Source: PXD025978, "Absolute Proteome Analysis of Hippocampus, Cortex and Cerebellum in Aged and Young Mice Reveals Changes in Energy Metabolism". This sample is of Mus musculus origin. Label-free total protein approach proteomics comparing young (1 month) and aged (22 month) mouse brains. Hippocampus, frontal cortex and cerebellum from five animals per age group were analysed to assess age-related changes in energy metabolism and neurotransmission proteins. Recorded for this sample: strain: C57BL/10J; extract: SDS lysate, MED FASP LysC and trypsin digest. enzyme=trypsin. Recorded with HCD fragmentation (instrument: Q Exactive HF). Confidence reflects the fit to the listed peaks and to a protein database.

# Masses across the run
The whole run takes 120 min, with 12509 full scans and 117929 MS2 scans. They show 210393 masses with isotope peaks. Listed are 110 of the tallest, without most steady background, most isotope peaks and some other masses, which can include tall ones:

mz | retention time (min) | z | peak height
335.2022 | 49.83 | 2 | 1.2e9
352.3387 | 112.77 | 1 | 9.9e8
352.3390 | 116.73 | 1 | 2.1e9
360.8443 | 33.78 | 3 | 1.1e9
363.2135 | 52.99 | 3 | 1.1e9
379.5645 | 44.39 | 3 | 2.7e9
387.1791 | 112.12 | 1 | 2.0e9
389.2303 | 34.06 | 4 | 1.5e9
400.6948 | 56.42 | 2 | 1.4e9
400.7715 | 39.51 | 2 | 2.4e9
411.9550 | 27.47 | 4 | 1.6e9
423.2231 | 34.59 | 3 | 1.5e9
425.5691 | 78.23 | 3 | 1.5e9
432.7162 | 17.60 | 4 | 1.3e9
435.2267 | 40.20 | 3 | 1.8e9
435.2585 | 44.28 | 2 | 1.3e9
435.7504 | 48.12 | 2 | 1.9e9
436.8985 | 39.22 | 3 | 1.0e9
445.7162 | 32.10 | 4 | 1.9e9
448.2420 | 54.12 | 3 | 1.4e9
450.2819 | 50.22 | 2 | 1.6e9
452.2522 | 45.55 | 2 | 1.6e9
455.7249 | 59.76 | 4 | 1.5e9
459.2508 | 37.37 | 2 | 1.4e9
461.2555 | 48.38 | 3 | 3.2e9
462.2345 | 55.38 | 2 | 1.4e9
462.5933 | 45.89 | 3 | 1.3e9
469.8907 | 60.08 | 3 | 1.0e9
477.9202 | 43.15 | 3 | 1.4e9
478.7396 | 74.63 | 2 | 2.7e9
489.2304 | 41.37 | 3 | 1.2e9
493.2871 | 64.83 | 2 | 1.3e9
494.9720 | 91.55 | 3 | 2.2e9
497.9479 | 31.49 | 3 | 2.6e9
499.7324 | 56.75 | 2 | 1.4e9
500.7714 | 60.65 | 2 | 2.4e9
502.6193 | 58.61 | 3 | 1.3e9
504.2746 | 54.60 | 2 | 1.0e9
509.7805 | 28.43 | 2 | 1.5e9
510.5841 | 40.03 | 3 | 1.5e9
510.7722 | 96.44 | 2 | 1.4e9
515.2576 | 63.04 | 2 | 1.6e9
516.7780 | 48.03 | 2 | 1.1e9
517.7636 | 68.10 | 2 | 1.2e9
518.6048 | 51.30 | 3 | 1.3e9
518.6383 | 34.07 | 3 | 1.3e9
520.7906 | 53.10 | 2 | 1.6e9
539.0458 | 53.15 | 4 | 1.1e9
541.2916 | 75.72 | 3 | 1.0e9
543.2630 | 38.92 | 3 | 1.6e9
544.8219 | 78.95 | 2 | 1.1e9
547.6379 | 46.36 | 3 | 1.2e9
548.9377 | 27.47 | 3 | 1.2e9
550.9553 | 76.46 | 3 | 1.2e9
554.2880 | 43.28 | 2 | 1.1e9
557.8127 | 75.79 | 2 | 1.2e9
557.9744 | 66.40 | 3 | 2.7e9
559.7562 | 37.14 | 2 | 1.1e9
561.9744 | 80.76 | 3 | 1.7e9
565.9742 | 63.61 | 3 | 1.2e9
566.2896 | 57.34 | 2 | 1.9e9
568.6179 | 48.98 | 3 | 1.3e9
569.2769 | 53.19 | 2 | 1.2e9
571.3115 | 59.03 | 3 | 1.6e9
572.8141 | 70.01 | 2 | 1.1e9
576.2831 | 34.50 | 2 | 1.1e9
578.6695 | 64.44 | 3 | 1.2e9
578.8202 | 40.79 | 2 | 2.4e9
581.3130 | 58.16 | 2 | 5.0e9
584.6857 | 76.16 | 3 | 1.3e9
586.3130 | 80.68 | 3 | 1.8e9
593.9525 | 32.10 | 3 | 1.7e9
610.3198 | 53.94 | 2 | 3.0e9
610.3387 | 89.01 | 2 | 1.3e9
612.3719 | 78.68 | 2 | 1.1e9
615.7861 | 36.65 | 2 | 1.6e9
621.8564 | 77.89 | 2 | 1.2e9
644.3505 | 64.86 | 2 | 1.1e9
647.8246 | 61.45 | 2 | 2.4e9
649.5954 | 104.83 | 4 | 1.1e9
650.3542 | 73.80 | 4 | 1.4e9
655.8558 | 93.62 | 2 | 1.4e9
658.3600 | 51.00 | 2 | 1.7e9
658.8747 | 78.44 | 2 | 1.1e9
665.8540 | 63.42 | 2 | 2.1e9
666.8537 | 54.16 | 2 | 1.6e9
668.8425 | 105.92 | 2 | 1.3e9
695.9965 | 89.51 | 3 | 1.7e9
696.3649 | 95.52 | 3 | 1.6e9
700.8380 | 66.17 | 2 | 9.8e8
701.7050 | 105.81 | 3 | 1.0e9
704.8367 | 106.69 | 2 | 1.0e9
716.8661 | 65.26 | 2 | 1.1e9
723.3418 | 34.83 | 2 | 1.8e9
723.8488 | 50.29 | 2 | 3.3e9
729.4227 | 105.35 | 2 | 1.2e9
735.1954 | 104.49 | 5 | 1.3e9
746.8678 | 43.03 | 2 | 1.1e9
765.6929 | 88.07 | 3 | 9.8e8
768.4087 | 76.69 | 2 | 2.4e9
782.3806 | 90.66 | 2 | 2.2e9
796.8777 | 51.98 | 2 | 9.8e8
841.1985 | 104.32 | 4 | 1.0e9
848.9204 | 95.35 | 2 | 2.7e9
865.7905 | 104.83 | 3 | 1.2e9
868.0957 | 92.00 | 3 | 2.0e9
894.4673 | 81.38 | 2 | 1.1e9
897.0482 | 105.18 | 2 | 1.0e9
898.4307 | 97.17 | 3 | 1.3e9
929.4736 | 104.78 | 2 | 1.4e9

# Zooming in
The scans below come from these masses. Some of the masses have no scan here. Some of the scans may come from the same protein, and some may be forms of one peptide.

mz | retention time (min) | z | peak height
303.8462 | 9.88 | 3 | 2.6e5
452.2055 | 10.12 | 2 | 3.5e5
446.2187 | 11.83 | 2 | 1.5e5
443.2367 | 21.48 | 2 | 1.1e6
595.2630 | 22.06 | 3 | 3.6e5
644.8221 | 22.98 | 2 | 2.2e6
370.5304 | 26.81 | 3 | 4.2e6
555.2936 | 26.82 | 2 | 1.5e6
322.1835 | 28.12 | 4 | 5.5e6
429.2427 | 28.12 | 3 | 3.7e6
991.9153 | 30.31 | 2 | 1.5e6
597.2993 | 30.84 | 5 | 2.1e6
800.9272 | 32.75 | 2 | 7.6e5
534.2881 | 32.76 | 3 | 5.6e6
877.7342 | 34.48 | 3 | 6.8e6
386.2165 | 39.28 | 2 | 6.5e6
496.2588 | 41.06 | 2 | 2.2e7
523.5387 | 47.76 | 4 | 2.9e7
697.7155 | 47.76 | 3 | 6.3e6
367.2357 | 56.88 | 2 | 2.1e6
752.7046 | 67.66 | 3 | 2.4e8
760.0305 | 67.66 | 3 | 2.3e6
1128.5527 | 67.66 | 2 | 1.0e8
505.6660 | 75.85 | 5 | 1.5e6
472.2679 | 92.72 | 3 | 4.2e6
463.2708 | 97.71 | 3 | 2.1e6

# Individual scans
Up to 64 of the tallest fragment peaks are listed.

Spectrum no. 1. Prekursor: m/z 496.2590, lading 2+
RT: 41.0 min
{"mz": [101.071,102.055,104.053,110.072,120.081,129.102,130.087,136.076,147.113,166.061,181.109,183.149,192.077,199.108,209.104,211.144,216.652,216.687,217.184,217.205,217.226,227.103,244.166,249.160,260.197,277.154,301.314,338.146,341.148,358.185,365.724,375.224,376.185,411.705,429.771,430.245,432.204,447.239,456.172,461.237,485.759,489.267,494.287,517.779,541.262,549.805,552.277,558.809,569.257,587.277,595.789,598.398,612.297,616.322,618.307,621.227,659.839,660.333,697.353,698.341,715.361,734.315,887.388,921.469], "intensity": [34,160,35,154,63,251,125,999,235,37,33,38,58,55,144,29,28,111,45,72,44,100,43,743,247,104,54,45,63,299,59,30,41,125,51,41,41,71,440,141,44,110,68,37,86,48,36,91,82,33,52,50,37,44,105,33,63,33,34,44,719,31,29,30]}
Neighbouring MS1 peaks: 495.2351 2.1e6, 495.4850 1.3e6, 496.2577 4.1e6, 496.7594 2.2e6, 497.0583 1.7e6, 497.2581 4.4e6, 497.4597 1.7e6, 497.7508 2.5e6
Matched peaks: E immonium at 102.055 | y1-H2O at 129.102 | y1-NH3 at 130.087 | Y immonium at 136.076 | y1 at 147.113 | internal LP-CO at 183.149 | internal PE-CO at 199.108 | internal LP at 211.144 | internal PE at 227.103 | a2 at 249.160 | y2 at 260.197 | b2 at 277.154 | internal PEN at 341.148 | y6++ at 358.185 | y3 at 375.224 | internal PEND at 456.172 | y4 at 489.267 | internal PENDL at 569.257 | y5 at 618.307 | y6-H2O at 697.353 | y6-NH3 at 698.341 | y6 at 715.361
Leading candidate: YLPENDLK (99%)

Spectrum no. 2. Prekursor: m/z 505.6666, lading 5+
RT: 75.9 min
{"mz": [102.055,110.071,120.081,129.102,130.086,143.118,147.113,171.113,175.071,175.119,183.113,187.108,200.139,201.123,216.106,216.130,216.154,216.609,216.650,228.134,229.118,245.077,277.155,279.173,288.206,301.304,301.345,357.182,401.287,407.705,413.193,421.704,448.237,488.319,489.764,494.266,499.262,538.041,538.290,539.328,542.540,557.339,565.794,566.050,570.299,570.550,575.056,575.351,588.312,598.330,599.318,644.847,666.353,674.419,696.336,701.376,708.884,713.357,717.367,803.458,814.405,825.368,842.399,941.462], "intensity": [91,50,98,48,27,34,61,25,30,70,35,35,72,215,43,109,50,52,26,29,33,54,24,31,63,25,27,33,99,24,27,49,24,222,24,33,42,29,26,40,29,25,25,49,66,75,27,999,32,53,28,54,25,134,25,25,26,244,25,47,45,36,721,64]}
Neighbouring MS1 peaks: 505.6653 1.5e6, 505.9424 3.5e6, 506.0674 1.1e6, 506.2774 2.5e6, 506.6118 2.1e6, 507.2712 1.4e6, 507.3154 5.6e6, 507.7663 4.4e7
Matched peaks: none
Leading candidate: unassigned
Some peaks fit a peptide that may have been co-isolated: NLRDVDEVSSLLR (3+), giving y1 at 175.119 | b2 at 228.134 | y3 at 401.287 | y4 at 488.319 | b4 at 499.262 | y5 at 575.351 | b5 at 598.330 | y6 at 674.419 | b6 at 713.357 | y7 at 803.458 | b7 at 842.399 | b8 at 941.462

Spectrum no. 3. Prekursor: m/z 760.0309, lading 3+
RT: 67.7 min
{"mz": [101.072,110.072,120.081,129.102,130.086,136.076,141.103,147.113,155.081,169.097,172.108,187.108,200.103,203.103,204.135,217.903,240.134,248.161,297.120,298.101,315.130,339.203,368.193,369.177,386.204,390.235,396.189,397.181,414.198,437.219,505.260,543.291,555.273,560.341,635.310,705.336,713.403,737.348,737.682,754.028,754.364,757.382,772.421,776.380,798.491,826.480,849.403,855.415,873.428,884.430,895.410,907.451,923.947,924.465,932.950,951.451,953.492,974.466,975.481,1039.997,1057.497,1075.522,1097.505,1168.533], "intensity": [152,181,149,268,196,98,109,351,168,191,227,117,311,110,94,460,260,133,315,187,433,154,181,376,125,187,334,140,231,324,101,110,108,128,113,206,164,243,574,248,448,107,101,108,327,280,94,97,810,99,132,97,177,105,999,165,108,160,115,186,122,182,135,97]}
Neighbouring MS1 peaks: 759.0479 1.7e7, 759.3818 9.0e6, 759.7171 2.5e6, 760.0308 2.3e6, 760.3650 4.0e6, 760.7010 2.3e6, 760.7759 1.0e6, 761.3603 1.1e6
Matched peaks: none
Leading candidate: unassigned

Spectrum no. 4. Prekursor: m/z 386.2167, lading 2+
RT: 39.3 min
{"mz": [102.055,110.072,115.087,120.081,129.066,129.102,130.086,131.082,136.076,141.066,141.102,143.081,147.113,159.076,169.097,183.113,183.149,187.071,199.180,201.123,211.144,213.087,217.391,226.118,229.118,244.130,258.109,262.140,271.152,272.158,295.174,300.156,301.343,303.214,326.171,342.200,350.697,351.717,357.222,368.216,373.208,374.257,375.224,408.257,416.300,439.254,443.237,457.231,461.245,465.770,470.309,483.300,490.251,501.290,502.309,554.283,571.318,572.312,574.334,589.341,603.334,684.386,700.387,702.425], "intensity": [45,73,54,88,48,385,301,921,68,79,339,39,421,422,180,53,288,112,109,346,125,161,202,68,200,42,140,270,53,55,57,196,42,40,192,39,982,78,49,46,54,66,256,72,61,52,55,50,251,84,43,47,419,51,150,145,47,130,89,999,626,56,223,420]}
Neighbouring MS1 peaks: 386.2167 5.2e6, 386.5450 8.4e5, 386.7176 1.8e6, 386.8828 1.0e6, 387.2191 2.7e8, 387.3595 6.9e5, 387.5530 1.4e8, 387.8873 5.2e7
Matched peaks: y1-H2O at 129.102 | y1-NH3 at 130.086 | a2 at 141.102 | y1 at 147.113 | b2 at 169.097 | y2-H2O at 244.130 | y2 at 262.140 | internal PLD at 326.171 | internal LDL at 342.200 | y6++ at 350.697 | y3 at 375.224 | internal PLDL at 439.254 | internal LDLD at 457.231 | y4 at 490.251 | internal PLDLD at 554.283 | y5 at 603.334 | y6 at 700.387
Leading candidate: APLDLDK (98%)

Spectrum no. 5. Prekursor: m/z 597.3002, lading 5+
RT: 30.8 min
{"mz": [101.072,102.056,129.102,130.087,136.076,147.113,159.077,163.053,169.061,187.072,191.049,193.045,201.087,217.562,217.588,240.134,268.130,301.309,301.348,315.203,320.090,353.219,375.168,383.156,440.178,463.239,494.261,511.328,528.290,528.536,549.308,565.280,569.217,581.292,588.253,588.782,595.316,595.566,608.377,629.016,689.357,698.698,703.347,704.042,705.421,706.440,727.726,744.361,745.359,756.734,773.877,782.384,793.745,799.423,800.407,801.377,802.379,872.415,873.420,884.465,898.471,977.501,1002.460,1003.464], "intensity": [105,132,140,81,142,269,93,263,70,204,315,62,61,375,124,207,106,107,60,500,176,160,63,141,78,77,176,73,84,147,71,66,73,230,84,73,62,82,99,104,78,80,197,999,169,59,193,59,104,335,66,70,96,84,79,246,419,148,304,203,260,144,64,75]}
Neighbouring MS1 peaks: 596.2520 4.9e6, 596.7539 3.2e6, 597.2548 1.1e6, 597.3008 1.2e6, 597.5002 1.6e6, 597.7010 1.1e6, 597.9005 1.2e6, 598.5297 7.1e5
Matched peaks: Q immonium at 101.072 | a1 at 102.056 | y1-H2O at 129.102 | y1-NH3 at 130.087 | y1 at 147.113 | a2 at 159.077 | b2-H2O at 169.061 | b2 at 187.072 | b3-H2O at 268.130 | y3 at 315.203 | y7++ at 353.219 | b4-H2O at 383.156 | b5-H2O at 440.178 | y5 at 511.328 | b6-H2O at 569.217 | y6 at 608.377 | y19+++ at 704.042 | y7 at 705.421 | y20+++ at 727.726 | y21+++ at 756.734 | y22+++ at 799.423
Leading candidate: EGVDGEQSAPETRTQSRHPSQPPPVPAK (90%)
Likely also present: SCEAGYSPSYK (2+), giving b2 at 191.049 | b3 at 320.090 | y4 at 494.261 | y5 at 581.292 | y6 at 744.361 | y7 at 801.377 | y8 at 872.415

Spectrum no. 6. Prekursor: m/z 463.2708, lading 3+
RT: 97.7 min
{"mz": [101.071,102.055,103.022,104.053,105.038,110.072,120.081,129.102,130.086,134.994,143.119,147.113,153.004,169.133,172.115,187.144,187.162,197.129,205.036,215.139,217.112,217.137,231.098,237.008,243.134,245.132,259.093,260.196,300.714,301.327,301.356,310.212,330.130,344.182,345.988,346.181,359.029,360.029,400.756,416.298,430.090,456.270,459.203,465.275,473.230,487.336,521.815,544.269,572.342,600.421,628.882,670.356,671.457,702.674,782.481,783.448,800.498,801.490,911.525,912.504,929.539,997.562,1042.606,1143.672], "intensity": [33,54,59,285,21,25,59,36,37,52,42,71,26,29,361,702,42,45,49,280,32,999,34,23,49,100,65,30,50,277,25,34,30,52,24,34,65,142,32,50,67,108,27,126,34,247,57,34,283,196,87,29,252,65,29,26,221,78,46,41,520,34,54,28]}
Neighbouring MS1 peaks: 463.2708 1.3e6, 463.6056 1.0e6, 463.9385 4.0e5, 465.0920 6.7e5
Matched peaks: E immonium at 102.055 | M immonium at 104.053 | y1-H2O at 129.102 | y1-NH3 at 130.086 | y1 at 147.113 | internal IT-CO at 187.144 | internal IT-H2O at 197.129 | internal IT at 215.139 | a2 at 217.137 | internal EE-CO at 231.098 | internal IE at 243.134 | b2 at 245.132 | internal EE at 259.093 | y2 at 260.196 | y5++ at 300.714 | internal EEA at 330.130 | internal TIE at 344.182 | b3 at 346.181 | y7++ at 400.756 | y3 at 416.298 | y8-H2O++ at 456.270 | y8++ at 465.275 | y4 at 487.336 | y9++ at 521.815 | y10++ at 572.342 | y5 at 600.421 | y11++ at 628.882 | y6 at 671.457 | y7-H2O at 782.481 | y7 at 800.498 | y8-H2O at 911.525 | y8 at 929.539 | y10 at 1143.672
Leading candidate: MITIEEALARLK (99%)

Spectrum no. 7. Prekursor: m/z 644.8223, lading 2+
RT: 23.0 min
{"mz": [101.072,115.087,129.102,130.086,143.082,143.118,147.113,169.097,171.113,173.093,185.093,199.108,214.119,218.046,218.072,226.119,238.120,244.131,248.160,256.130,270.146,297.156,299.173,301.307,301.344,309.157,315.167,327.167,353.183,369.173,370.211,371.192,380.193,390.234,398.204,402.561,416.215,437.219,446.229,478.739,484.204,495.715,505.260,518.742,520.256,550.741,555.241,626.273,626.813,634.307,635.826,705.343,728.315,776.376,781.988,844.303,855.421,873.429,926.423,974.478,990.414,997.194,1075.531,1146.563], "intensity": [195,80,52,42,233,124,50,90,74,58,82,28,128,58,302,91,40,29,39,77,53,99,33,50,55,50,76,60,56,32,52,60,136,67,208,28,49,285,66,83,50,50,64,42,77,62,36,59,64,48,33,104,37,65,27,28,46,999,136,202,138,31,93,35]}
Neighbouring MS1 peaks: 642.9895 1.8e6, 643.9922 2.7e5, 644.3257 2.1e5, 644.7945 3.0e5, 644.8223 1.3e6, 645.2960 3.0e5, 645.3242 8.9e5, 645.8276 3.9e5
Matched peaks: a2 at 115.087 | y1-H2O at 129.102 | y1-NH3 at 130.086 | b2 at 143.082 | y1 at 147.113 | internal PA at 169.097 | internal TP-CO at 171.113 | internal AT at 173.093 | internal TP at 199.108 | b3 at 214.119 | internal AAT-H2O at 226.119 | internal AAT at 244.131 | y2 at 248.160 | internal TPA at 270.146 | b4-H2O at 297.156 | b4 at 315.167 | internal ATTP at 371.192 | y4 at 390.234 | b5-H2O at 398.204 | b5 at 416.215 | y9++ at 437.219 | y10-H2O++ at 478.739 | internal PAAED at 484.204 | y5 at 505.260 | internal PAAEDA at 555.241 | y6 at 634.307 | prec-H2O++ at 635.826 | y7 at 705.343 | y8 at 776.376 | y9-H2O at 855.421 | y9 at 873.429 | y10 at 974.478 | y11 at 1075.531 | y12 at 1146.563
Leading candidate: AAATTPAAEDAATK (99%)

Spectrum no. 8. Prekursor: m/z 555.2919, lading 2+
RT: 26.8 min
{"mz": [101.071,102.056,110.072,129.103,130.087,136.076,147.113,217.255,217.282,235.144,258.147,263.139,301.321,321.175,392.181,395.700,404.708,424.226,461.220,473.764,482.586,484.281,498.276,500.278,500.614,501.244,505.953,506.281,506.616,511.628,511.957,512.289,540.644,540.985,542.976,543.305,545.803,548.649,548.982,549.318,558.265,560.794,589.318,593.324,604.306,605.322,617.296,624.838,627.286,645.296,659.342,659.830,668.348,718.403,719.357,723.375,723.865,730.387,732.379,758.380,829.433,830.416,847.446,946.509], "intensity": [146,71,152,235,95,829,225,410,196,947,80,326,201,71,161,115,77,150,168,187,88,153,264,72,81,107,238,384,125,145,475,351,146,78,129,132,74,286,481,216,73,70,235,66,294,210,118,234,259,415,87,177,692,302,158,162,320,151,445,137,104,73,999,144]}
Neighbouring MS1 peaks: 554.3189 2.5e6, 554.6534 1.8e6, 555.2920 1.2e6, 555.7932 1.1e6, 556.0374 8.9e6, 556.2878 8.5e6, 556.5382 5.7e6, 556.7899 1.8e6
Matched peaks: Q immonium at 101.071 | E immonium at 102.056 | y1-H2O at 129.103 | y1-NH3 at 130.087 | Y immonium at 136.076 | y1 at 147.113 | a2 at 235.144 | b2 at 263.139 | b3 at 392.181 | y7++ at 424.226 | y8++ at 473.764 | y5 at 605.322 | y6 at 718.403 | y7-H2O at 829.433 | y7-NH3 at 830.416 | y7 at 847.446 | y8 at 946.509
Leading candidate: YVEIARQCK (99%)

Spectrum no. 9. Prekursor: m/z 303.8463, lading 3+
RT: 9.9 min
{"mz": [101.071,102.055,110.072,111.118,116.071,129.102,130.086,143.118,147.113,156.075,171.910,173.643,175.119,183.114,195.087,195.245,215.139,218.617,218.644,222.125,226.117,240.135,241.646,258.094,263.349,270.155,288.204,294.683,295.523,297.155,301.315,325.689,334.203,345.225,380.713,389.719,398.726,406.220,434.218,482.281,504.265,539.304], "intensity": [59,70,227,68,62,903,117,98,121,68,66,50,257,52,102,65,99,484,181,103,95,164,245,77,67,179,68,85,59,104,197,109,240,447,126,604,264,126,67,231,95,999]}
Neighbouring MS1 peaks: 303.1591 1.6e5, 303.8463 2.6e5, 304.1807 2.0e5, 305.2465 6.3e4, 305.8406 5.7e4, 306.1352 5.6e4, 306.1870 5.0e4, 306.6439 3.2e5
Matched peaks: E immonium at 102.055 | H immonium at 110.072 | y1 at 175.119 | internal GH at 195.087 | a2 at 215.139 | y4++ at 241.646 | y5++ at 270.155 | y2 at 288.204 | y6-NH3++ at 325.689 | y6++ at 334.203 | y3 at 345.225 | y7-H2O++ at 389.719 | y7++ at 398.726 | y4 at 482.281 | y5 at 539.304
Leading candidate: IEKGHGIR (99%)

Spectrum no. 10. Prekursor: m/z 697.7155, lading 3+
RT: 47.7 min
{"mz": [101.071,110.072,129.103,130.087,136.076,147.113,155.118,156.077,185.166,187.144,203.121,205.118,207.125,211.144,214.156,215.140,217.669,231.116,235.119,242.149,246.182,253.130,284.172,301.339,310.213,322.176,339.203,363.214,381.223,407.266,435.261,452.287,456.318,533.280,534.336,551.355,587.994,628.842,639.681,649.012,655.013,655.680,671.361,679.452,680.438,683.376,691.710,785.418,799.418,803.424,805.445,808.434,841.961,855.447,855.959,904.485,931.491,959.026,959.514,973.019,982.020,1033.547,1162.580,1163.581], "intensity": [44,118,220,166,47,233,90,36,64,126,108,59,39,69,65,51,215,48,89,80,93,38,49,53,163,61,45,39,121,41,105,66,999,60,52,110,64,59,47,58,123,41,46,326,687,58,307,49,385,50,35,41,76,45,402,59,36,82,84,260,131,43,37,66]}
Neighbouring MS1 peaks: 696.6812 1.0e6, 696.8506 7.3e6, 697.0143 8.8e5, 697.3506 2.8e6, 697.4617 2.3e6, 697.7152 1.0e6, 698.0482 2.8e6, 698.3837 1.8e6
Matched peaks: Q immonium at 101.071 | H immonium at 110.072 | y1-H2O at 129.103 | y1-NH3 at 130.087 | y1 at 147.113 | a2 at 187.144 | b2 at 215.140 | y2 at 284.172 | y3-H2O at 363.214 | y3 at 381.223 | y14+++ at 587.994 | prec-H2O+++ at 691.710 | b13++ at 799.418 | b14++ at 855.959 | b15++ at 904.485 | b16++ at 973.019
Leading candidate: TLDQIRTIERNQEIPHK (90%)

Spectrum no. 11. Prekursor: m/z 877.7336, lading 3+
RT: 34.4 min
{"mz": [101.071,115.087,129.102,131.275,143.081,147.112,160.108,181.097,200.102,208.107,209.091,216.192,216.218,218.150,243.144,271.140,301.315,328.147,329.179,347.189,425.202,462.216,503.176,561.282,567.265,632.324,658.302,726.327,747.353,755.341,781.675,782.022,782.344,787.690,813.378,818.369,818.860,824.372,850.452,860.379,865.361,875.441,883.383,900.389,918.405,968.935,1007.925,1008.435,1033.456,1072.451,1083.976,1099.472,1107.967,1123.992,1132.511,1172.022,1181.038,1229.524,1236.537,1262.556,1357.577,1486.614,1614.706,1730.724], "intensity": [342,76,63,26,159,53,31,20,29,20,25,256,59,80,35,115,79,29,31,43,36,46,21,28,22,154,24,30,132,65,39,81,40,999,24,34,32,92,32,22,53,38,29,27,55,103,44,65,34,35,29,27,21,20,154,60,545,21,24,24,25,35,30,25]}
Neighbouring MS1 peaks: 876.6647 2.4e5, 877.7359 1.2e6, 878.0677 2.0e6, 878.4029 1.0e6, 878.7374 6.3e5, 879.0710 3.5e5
Matched peaks: Q immonium at 101.071 | a2 at 115.087 | y1-H2O at 129.102 | b2 at 143.081 | y1 at 147.112 | internal AQ at 200.102 | y2 at 218.150 | a3 at 243.144 | b3 at 271.140 | internal PTE at 328.147 | y3-H2O at 329.179 | y3 at 347.189 | internal PPTE at 425.202 | y4 at 462.216 | y5 at 561.282 | y10++ at 567.265 | y6 at 632.324 | y12-H2O++ at 658.302 | y7 at 747.353 | y22+++ at 787.690 | y15++ at 818.369 | y8 at 875.441 | y17++ at 918.405 | y18++ at 968.935 | y19++ at 1033.456 | y20++ at 1083.976 | y21-NH3++ at 1123.992 | y21++ at 1132.511 | y22-H2O++ at 1172.022 | y22++ at 1181.038 | y23-NH3++ at 1236.537 | y11 at 1262.556
Leading candidate: AAQPPTETAESSQAEEEKDAVDEAK (99%)

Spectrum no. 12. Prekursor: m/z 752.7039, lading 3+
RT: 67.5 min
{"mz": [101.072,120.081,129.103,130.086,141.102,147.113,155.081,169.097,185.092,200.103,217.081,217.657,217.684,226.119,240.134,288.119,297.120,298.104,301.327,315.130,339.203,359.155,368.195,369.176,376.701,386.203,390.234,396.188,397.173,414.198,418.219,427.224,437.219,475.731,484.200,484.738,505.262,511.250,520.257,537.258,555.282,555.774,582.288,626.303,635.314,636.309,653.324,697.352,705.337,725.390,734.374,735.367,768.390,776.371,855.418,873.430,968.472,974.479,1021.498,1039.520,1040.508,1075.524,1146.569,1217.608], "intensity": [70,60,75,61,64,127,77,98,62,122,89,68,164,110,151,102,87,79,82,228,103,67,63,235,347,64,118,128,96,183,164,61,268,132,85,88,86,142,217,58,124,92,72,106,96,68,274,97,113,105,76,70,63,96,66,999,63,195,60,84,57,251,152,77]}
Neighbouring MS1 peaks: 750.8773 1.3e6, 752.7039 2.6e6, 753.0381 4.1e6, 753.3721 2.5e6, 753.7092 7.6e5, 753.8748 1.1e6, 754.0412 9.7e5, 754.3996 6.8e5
Relative to scan 7, the neutral mass is about 967.46 Da heavier. Recurring here: scan 7's y5, y7, y8, y9, y9++, y10, y11 and y12.
Matched peaks: a1 at 101.072 | y1-H2O at 129.103 | y1-NH3 at 130.086 | internal PA-CO at 141.102 | y1 at 147.113 | internal PA at 169.097 | b2 at 200.103 | internal TD at 217.081 | internal PAA at 240.134 | internal TDA at 288.119 | b3-H2O at 297.120 | b3-NH3 at 298.104 | b3 at 315.130 | internal VPAA at 339.203 | internal TDAA at 359.155 | internal PAAE at 369.176 | a4 at 386.203 | y4 at 390.234 | b4-H2O at 396.188 | b4-NH3 at 397.173 | b4 at 414.198 | y9++ at 437.219 | y5 at 505.262 | b5 at 511.250 | b6 at 582.288 | b7-H2O at 635.314 | b7 at 653.324 | y7 at 705.337 | b8-H2O at 734.374 | b8-NH3 at 735.367 | y8 at 776.371 | y9-H2O at 855.418 | y9 at 873.430 | b10 at 968.472 | y10 at 974.479 | b11-H2O at 1021.498 | y11 at 1075.524 | y12 at 1146.569 | y13 at 1217.608
Leading candidate: QADVPAAVTDAAATTPAAEDAATK (99%)

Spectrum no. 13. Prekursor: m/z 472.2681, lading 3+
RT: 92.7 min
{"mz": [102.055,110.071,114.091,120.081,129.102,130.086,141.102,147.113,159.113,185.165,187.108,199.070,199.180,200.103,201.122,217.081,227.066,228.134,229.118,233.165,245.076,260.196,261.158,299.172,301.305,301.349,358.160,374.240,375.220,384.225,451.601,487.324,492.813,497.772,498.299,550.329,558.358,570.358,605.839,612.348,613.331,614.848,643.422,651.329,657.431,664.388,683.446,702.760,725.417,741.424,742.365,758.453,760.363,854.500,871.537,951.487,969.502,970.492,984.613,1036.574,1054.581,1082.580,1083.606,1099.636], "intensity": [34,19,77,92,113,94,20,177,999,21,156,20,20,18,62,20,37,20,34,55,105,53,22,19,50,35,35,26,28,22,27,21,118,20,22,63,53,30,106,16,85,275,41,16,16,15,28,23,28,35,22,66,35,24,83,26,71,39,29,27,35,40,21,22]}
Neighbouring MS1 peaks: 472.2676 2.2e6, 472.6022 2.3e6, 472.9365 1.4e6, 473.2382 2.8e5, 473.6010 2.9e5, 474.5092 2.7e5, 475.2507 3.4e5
Matched peaks: E immonium at 102.055 | y1-H2O at 129.102 | y1-NH3 at 130.086 | y1 at 147.113 | a2 at 159.113 | b2 at 187.108 | internal VE-CO at 201.122 | internal ED-CO at 217.081 | internal ED-H2O at 227.066 | internal IN at 228.134 | internal VE at 229.118 | internal ED at 245.076 | y2 at 260.196 | internal EDL at 358.160 | y3 at 374.240 | y4 at 487.324 | y8++ at 492.813 | internal LLDR at 498.299 | y9++ at 550.329 | y10-H2O++ at 605.839 | y10++ at 614.848 | y5 at 643.422 | y11++ at 664.388 | y6-NH3 at 741.424 | y6 at 758.453 | y7-NH3 at 854.500 | y7 at 871.537 | y8 at 984.613 | y9 at 1099.636
Leading candidate: SVEDLLDRINLK (99%)

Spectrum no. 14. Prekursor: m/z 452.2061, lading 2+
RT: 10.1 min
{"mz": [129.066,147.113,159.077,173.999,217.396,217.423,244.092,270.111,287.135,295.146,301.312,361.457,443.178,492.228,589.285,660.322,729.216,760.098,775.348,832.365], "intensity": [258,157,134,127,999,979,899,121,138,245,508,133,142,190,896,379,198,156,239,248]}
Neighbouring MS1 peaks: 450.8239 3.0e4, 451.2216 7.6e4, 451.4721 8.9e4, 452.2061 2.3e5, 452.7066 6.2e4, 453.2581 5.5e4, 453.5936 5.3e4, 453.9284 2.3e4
Matched peaks: b2 at 129.066 | y1 at 147.113 | b3 at 244.092 | y5++ at 295.146 | internal PSEE at 443.178 | y4 at 492.228 | y5 at 589.285 | y6 at 660.322 | y7 at 775.348 | y8 at 832.365
Leading candidate: AGDAPSEEK (99%)

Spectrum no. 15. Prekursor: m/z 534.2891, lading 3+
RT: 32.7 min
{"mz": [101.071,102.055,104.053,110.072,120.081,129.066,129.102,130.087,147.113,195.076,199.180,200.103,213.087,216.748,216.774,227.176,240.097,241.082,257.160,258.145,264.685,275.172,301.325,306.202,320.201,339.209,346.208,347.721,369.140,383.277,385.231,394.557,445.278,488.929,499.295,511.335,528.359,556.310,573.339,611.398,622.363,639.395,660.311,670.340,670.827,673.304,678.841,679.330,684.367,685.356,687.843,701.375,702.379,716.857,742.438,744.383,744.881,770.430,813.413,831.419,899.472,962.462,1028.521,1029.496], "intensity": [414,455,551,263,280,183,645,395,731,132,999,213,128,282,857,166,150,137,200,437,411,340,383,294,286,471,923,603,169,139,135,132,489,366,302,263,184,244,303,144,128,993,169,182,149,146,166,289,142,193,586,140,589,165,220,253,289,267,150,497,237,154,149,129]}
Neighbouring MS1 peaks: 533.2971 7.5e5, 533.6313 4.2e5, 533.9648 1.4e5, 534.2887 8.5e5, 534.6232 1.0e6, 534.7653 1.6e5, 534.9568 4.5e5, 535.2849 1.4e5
Matched peaks: Q immonium at 101.071 | E immonium at 102.055 | M immonium at 104.053 | y1-H2O at 129.102 | y1-NH3 at 130.087 | y1 at 147.113 | a2 at 199.180 | internal AQ at 200.103 | b2 at 227.176 | y2-H2O at 257.160 | y2-NH3 at 258.145 | y2 at 275.172 | b5++ at 320.201 | y3 at 346.208 | b3 at 383.277 | y4 at 445.278 | b4 at 511.335 | y5-NH3 at 556.310 | y5 at 573.339 | a5 at 611.398 | b5-NH3 at 622.363 | b5 at 639.395 | y11-H2O++ at 678.841 | y11-NH3++ at 679.330 | y6-H2O at 684.367 | y6-NH3 at 685.356 | y11++ at 687.843 | y6 at 702.379 | a6 at 742.438 | y12++ at 744.383 | y12++ M+1 at 744.881 | b6 at 770.430 | y7-H2O at 813.413 | y7 at 831.419 | b7 at 899.472 | y8 at 962.462 | b8 at 1028.521
Leading candidate: LIRQQMEEQVAQK (99%)

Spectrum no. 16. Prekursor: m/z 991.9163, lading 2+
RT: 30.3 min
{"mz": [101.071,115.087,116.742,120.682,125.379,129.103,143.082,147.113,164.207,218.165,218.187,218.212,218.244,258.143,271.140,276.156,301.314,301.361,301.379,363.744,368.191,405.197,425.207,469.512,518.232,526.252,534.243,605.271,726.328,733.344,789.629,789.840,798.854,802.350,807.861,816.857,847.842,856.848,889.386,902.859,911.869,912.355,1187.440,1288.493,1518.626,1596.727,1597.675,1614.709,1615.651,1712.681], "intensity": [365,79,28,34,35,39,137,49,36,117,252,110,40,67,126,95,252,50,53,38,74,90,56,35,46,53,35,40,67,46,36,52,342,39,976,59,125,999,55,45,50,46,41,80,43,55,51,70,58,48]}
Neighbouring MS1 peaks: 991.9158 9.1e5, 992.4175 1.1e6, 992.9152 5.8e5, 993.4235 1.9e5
Relative to scan 11, this peptide measures about 648.36 Da lighter. Shared peaks include that scan's b2, b3 and y1. Moved by the same mass, divided by the ion's charge: that scan's y22++ to 856.848 (y15++ here).
Matched peaks: Q immonium at 101.071 | a2 at 115.087 | y1-H2O at 129.103 | b2 at 143.082 | y1 at 147.113 | y2-H2O at 258.143 | b3 at 271.140 | y2 at 276.156 | b4 at 368.191 | y3 at 405.197 | internal PPTET at 526.252 | y4 at 534.243 | y5 at 605.271 | y6 at 733.344 | y7-H3PO4 at 802.350 | y15-H3PO4++ at 807.861 | y15-H2O++ at 847.842 | y15++ at 856.848 | y8-H3PO4 at 889.386 | y16-H2O++ at 911.869 | y16-NH3++ at 912.355 | y10 at 1187.440 | y11 at 1288.493 | y15-H3PO4 at 1614.709 | y14 at 1615.651 | y15 at 1712.681
Leading candidate: AAQPPTETAESS(ph)QAEEEK (65%); alternatively AAQPPTETAES(ph)SQAEEEK (35%)

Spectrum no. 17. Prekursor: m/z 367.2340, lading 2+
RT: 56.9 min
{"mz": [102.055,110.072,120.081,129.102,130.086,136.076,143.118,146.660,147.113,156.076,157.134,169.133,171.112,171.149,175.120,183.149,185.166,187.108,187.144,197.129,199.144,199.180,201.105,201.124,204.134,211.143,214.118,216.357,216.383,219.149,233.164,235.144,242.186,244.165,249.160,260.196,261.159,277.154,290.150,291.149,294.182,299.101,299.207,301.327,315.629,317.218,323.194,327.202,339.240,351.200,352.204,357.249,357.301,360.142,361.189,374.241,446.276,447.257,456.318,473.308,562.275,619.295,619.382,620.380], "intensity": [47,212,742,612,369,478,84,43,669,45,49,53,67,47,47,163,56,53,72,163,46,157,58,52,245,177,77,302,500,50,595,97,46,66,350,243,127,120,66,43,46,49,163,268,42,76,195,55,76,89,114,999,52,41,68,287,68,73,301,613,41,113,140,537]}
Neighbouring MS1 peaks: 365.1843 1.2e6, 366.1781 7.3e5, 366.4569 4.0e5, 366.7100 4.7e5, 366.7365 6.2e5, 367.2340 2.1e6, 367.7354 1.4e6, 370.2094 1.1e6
Matched peaks: F immonium at 120.081 | y1-H2O at 129.102 | y1-NH3 at 130.086 | y1 at 147.113 | internal VGG at 214.118 | a2 at 233.164 | y2-H2O at 242.186 | y2 at 260.196 | b2 at 261.159 | y3-H2O at 299.207 | y3 at 317.218 | internal VGGI at 327.202 | internal FVGG at 361.189 | y4 at 374.241 | y5 at 473.308 | y6 at 620.380
Leading candidate: LFVGGIK (90%)

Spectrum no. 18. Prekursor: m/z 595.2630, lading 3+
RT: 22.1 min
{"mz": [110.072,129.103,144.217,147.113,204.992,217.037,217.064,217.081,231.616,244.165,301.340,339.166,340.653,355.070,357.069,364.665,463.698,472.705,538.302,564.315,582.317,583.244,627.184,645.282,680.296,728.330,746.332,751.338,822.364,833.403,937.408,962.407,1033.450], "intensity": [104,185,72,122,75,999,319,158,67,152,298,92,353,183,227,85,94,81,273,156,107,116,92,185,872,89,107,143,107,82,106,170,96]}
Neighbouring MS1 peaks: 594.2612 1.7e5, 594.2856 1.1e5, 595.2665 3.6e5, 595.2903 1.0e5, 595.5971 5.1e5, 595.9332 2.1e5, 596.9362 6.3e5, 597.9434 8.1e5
Matched peaks: y1-H2O at 129.103 | y1 at 147.113 | internal TD at 217.081 | y2 at 244.165 | y6++ at 340.653 | b8-H2O++ at 364.665 | b10-H2O++ at 472.705 | y6-H3PO4 at 582.317 | y5 at 583.244 | b7 at 645.282 | y6 at 680.296 | b8-H2O at 728.330 | b8 at 746.332 | y7 at 751.338 | y8 at 822.364 | y9 at 937.408 | b10 at 962.407 | b11 at 1033.450
Leading candidate: KEGDGSATTDAAPATS(ph)PK (85%); alternatively KEGDGSATTDAAPAT(ph)SPK (15%)

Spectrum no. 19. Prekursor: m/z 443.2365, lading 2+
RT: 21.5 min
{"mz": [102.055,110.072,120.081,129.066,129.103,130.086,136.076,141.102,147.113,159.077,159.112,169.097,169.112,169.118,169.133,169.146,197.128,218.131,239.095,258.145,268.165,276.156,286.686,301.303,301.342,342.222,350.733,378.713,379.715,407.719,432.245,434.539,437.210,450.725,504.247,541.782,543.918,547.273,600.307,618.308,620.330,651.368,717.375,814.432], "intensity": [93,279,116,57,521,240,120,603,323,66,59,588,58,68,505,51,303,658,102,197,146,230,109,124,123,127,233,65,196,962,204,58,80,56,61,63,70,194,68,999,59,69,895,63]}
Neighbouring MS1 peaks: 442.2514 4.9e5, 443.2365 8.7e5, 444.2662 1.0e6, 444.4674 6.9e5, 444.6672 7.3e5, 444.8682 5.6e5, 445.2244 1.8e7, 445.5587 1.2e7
Matched peaks: E immonium at 102.055 | y1-H2O at 129.103 | y1-NH3 at 130.086 | a2 at 141.102 | y1 at 147.113 | b2 at 169.097 | internal PV-CO at 169.133 | internal PV at 197.128 | y2-H2O at 258.145 | b3 at 268.165 | y2 at 276.156 | y8++ at 407.719 | y4 at 432.245 | y5 at 547.273 | y6 at 618.308 | y7 at 717.375 | y8 at 814.432
Leading candidate: APVADGVEK (99%)

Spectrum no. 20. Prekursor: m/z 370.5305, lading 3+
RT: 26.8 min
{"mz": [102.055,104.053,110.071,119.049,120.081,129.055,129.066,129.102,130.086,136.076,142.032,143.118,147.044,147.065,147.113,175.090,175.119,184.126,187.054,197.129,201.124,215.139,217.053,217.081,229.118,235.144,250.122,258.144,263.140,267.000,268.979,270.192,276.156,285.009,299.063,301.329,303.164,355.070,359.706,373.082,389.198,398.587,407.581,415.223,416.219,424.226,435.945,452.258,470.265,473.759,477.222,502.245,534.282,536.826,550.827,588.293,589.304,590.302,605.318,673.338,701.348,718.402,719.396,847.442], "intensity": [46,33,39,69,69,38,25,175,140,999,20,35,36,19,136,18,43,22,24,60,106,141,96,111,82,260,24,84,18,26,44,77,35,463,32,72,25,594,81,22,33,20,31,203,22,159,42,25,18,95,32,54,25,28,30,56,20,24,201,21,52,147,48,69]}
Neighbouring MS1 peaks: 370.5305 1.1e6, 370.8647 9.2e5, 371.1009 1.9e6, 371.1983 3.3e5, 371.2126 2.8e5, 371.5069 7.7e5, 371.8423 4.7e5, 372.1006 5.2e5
The same neutral mass as scan 8, at another charge and at about the same time. Shared peaks include scan 8's b2, y1, y5, y6, y7, y7++ and y8++.
Matched peaks: E immonium at 102.055 | y1-H2O at 129.102 | y1-NH3 at 130.086 | Y immonium at 136.076 | y1 at 147.113 | internal VE-CO at 201.124 | internal VE at 229.118 | a2 at 235.144 | y2 at 250.122 | b2 at 263.140 | y5++ at 303.164 | y6++ at 359.706 | y7-H2O++ at 415.223 | y7++ at 424.226 | y8++ at 473.759 | y4 at 534.282 | y5-NH3 at 588.293 | y5 at 605.318 | y6 at 718.402 | y7 at 847.442
Leading candidate: YVEIARQCK (99%)

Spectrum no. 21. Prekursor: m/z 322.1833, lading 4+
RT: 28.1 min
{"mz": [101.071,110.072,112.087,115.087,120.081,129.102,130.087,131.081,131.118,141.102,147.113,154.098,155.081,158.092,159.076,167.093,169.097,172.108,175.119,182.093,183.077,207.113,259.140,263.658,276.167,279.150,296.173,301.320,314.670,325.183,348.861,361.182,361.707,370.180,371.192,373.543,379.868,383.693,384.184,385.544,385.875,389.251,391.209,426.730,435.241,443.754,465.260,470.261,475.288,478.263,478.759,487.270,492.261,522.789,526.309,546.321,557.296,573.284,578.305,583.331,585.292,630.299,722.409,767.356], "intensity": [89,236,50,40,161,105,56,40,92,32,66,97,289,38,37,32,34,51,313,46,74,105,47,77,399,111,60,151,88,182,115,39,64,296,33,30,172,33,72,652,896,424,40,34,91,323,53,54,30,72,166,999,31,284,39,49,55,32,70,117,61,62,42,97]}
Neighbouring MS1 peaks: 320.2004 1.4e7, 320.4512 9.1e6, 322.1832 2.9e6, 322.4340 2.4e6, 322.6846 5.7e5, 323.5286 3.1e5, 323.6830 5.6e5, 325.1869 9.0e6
Matched peaks: Q immonium at 101.071 | H immonium at 110.072 | R-NH3 immonium at 112.087 | F immonium at 120.081 | internal AS-CO at 131.081 | y1-NH3 at 158.092 | internal AS at 159.076 | y1 at 175.119 | y2-NH3 at 259.140 | y4++ at 263.658 | y2 at 276.167 | y7+++ at 296.173 | y8+++ at 325.183 | y9+++ at 348.861 | y6-NH3++ at 361.707 | y3 at 389.251 | internal SFR at 391.209 | y7-NH3++ at 435.241 | y7++ at 443.754 | y8-H2O++ at 478.263 | y8-NH3++ at 478.759 | y8++ at 487.270 | y9++ at 522.789 | y4 at 526.309 | y10-NH3++ at 578.305 | y5 at 583.331 | y6-NH3 at 722.409
Leading candidate: IQASFRGHITR (99%)

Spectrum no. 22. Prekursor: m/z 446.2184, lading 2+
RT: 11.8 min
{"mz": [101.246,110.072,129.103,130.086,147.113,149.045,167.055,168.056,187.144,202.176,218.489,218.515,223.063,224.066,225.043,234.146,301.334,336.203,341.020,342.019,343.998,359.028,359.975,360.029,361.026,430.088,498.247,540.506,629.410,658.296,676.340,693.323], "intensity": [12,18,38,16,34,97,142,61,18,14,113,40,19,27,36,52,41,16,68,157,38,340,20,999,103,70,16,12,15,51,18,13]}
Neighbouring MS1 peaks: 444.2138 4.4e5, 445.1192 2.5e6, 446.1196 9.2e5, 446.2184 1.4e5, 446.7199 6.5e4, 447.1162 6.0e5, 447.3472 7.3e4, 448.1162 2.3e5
Matched peaks: none
Leading candidate: no peptide assigned

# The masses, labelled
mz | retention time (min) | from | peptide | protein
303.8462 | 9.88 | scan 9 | IEKGHGIR | Dsp
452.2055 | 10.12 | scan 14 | AGDAPSEEK | Gap43
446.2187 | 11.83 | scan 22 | unknown | -
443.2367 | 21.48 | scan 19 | APVADGVEK | Gap43
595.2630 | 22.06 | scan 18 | KEGDGSATTDAAPATS(ph)PK (site uncertain) | Gap43
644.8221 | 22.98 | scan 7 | AAATTPAAEDAATK | Gap43
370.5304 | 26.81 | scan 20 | YVEIARQCK | Ppp6c
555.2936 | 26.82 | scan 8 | YVEIARQCK | Ppp6c
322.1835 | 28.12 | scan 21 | IQASFRGHITR | Gap43
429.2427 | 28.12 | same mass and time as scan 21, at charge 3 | IQASFRGHITR | Gap43
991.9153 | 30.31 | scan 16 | AAQPPTETAESS(ph)QAEEEK (site uncertain) | Gap43
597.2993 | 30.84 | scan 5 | EGVDGEQSAPETRTQSRHPSQPPPVPAK | Sash1
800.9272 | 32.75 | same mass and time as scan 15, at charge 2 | LIRQQMEEQVAQK | Swap70
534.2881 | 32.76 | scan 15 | LIRQQMEEQVAQK | Swap70
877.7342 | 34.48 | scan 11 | AAQPPTETAESSQAEEEKDAVDEAK | Gap43
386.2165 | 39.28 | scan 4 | APLDLDK | Ppp6c
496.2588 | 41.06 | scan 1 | YLPENDLK | Ppp6c
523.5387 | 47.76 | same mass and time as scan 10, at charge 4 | TLDQIRTIERNQEIPHK | Ppp6c
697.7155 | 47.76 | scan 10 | TLDQIRTIERNQEIPHK | Ppp6c
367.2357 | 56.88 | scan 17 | LFVGGIK | -
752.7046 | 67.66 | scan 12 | QADVPAAVTDAAATTPAAEDAATK | Gap43
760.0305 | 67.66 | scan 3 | unknown | -
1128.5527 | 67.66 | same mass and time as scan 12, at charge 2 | QADVPAAVTDAAATTPAAEDAATK | Gap43
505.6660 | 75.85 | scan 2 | unknown | -
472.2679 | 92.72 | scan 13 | SVEDLLDRINLK | Sash1
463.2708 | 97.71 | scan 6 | MITIEEALARLK | Sash1

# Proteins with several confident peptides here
- Scans 1, 4, 8, 10 and 20: 4 peptides of Serine/threonine-protein phosphatase 6 catalytic subunit (Ppp6c, Q9CQR6). These scans cover residues 2-25 and 172-188 of its 305 residues.
- Scans 5, 6 and 13: 3 peptides of SAM and SH3 domain-containing protein 1 (Sash1, P59808). These scans cover residues 193-204, 630-641 and 954-981 of its 1230 residues.
- Scans 7, 11, 12, 14, 16, 18, 19 and 21: 8 peptides of Neuromodulin (Gap43, P06837). These scans cover residues 38-48, 72-98, 105-113 and 158-206 of its 227 residues.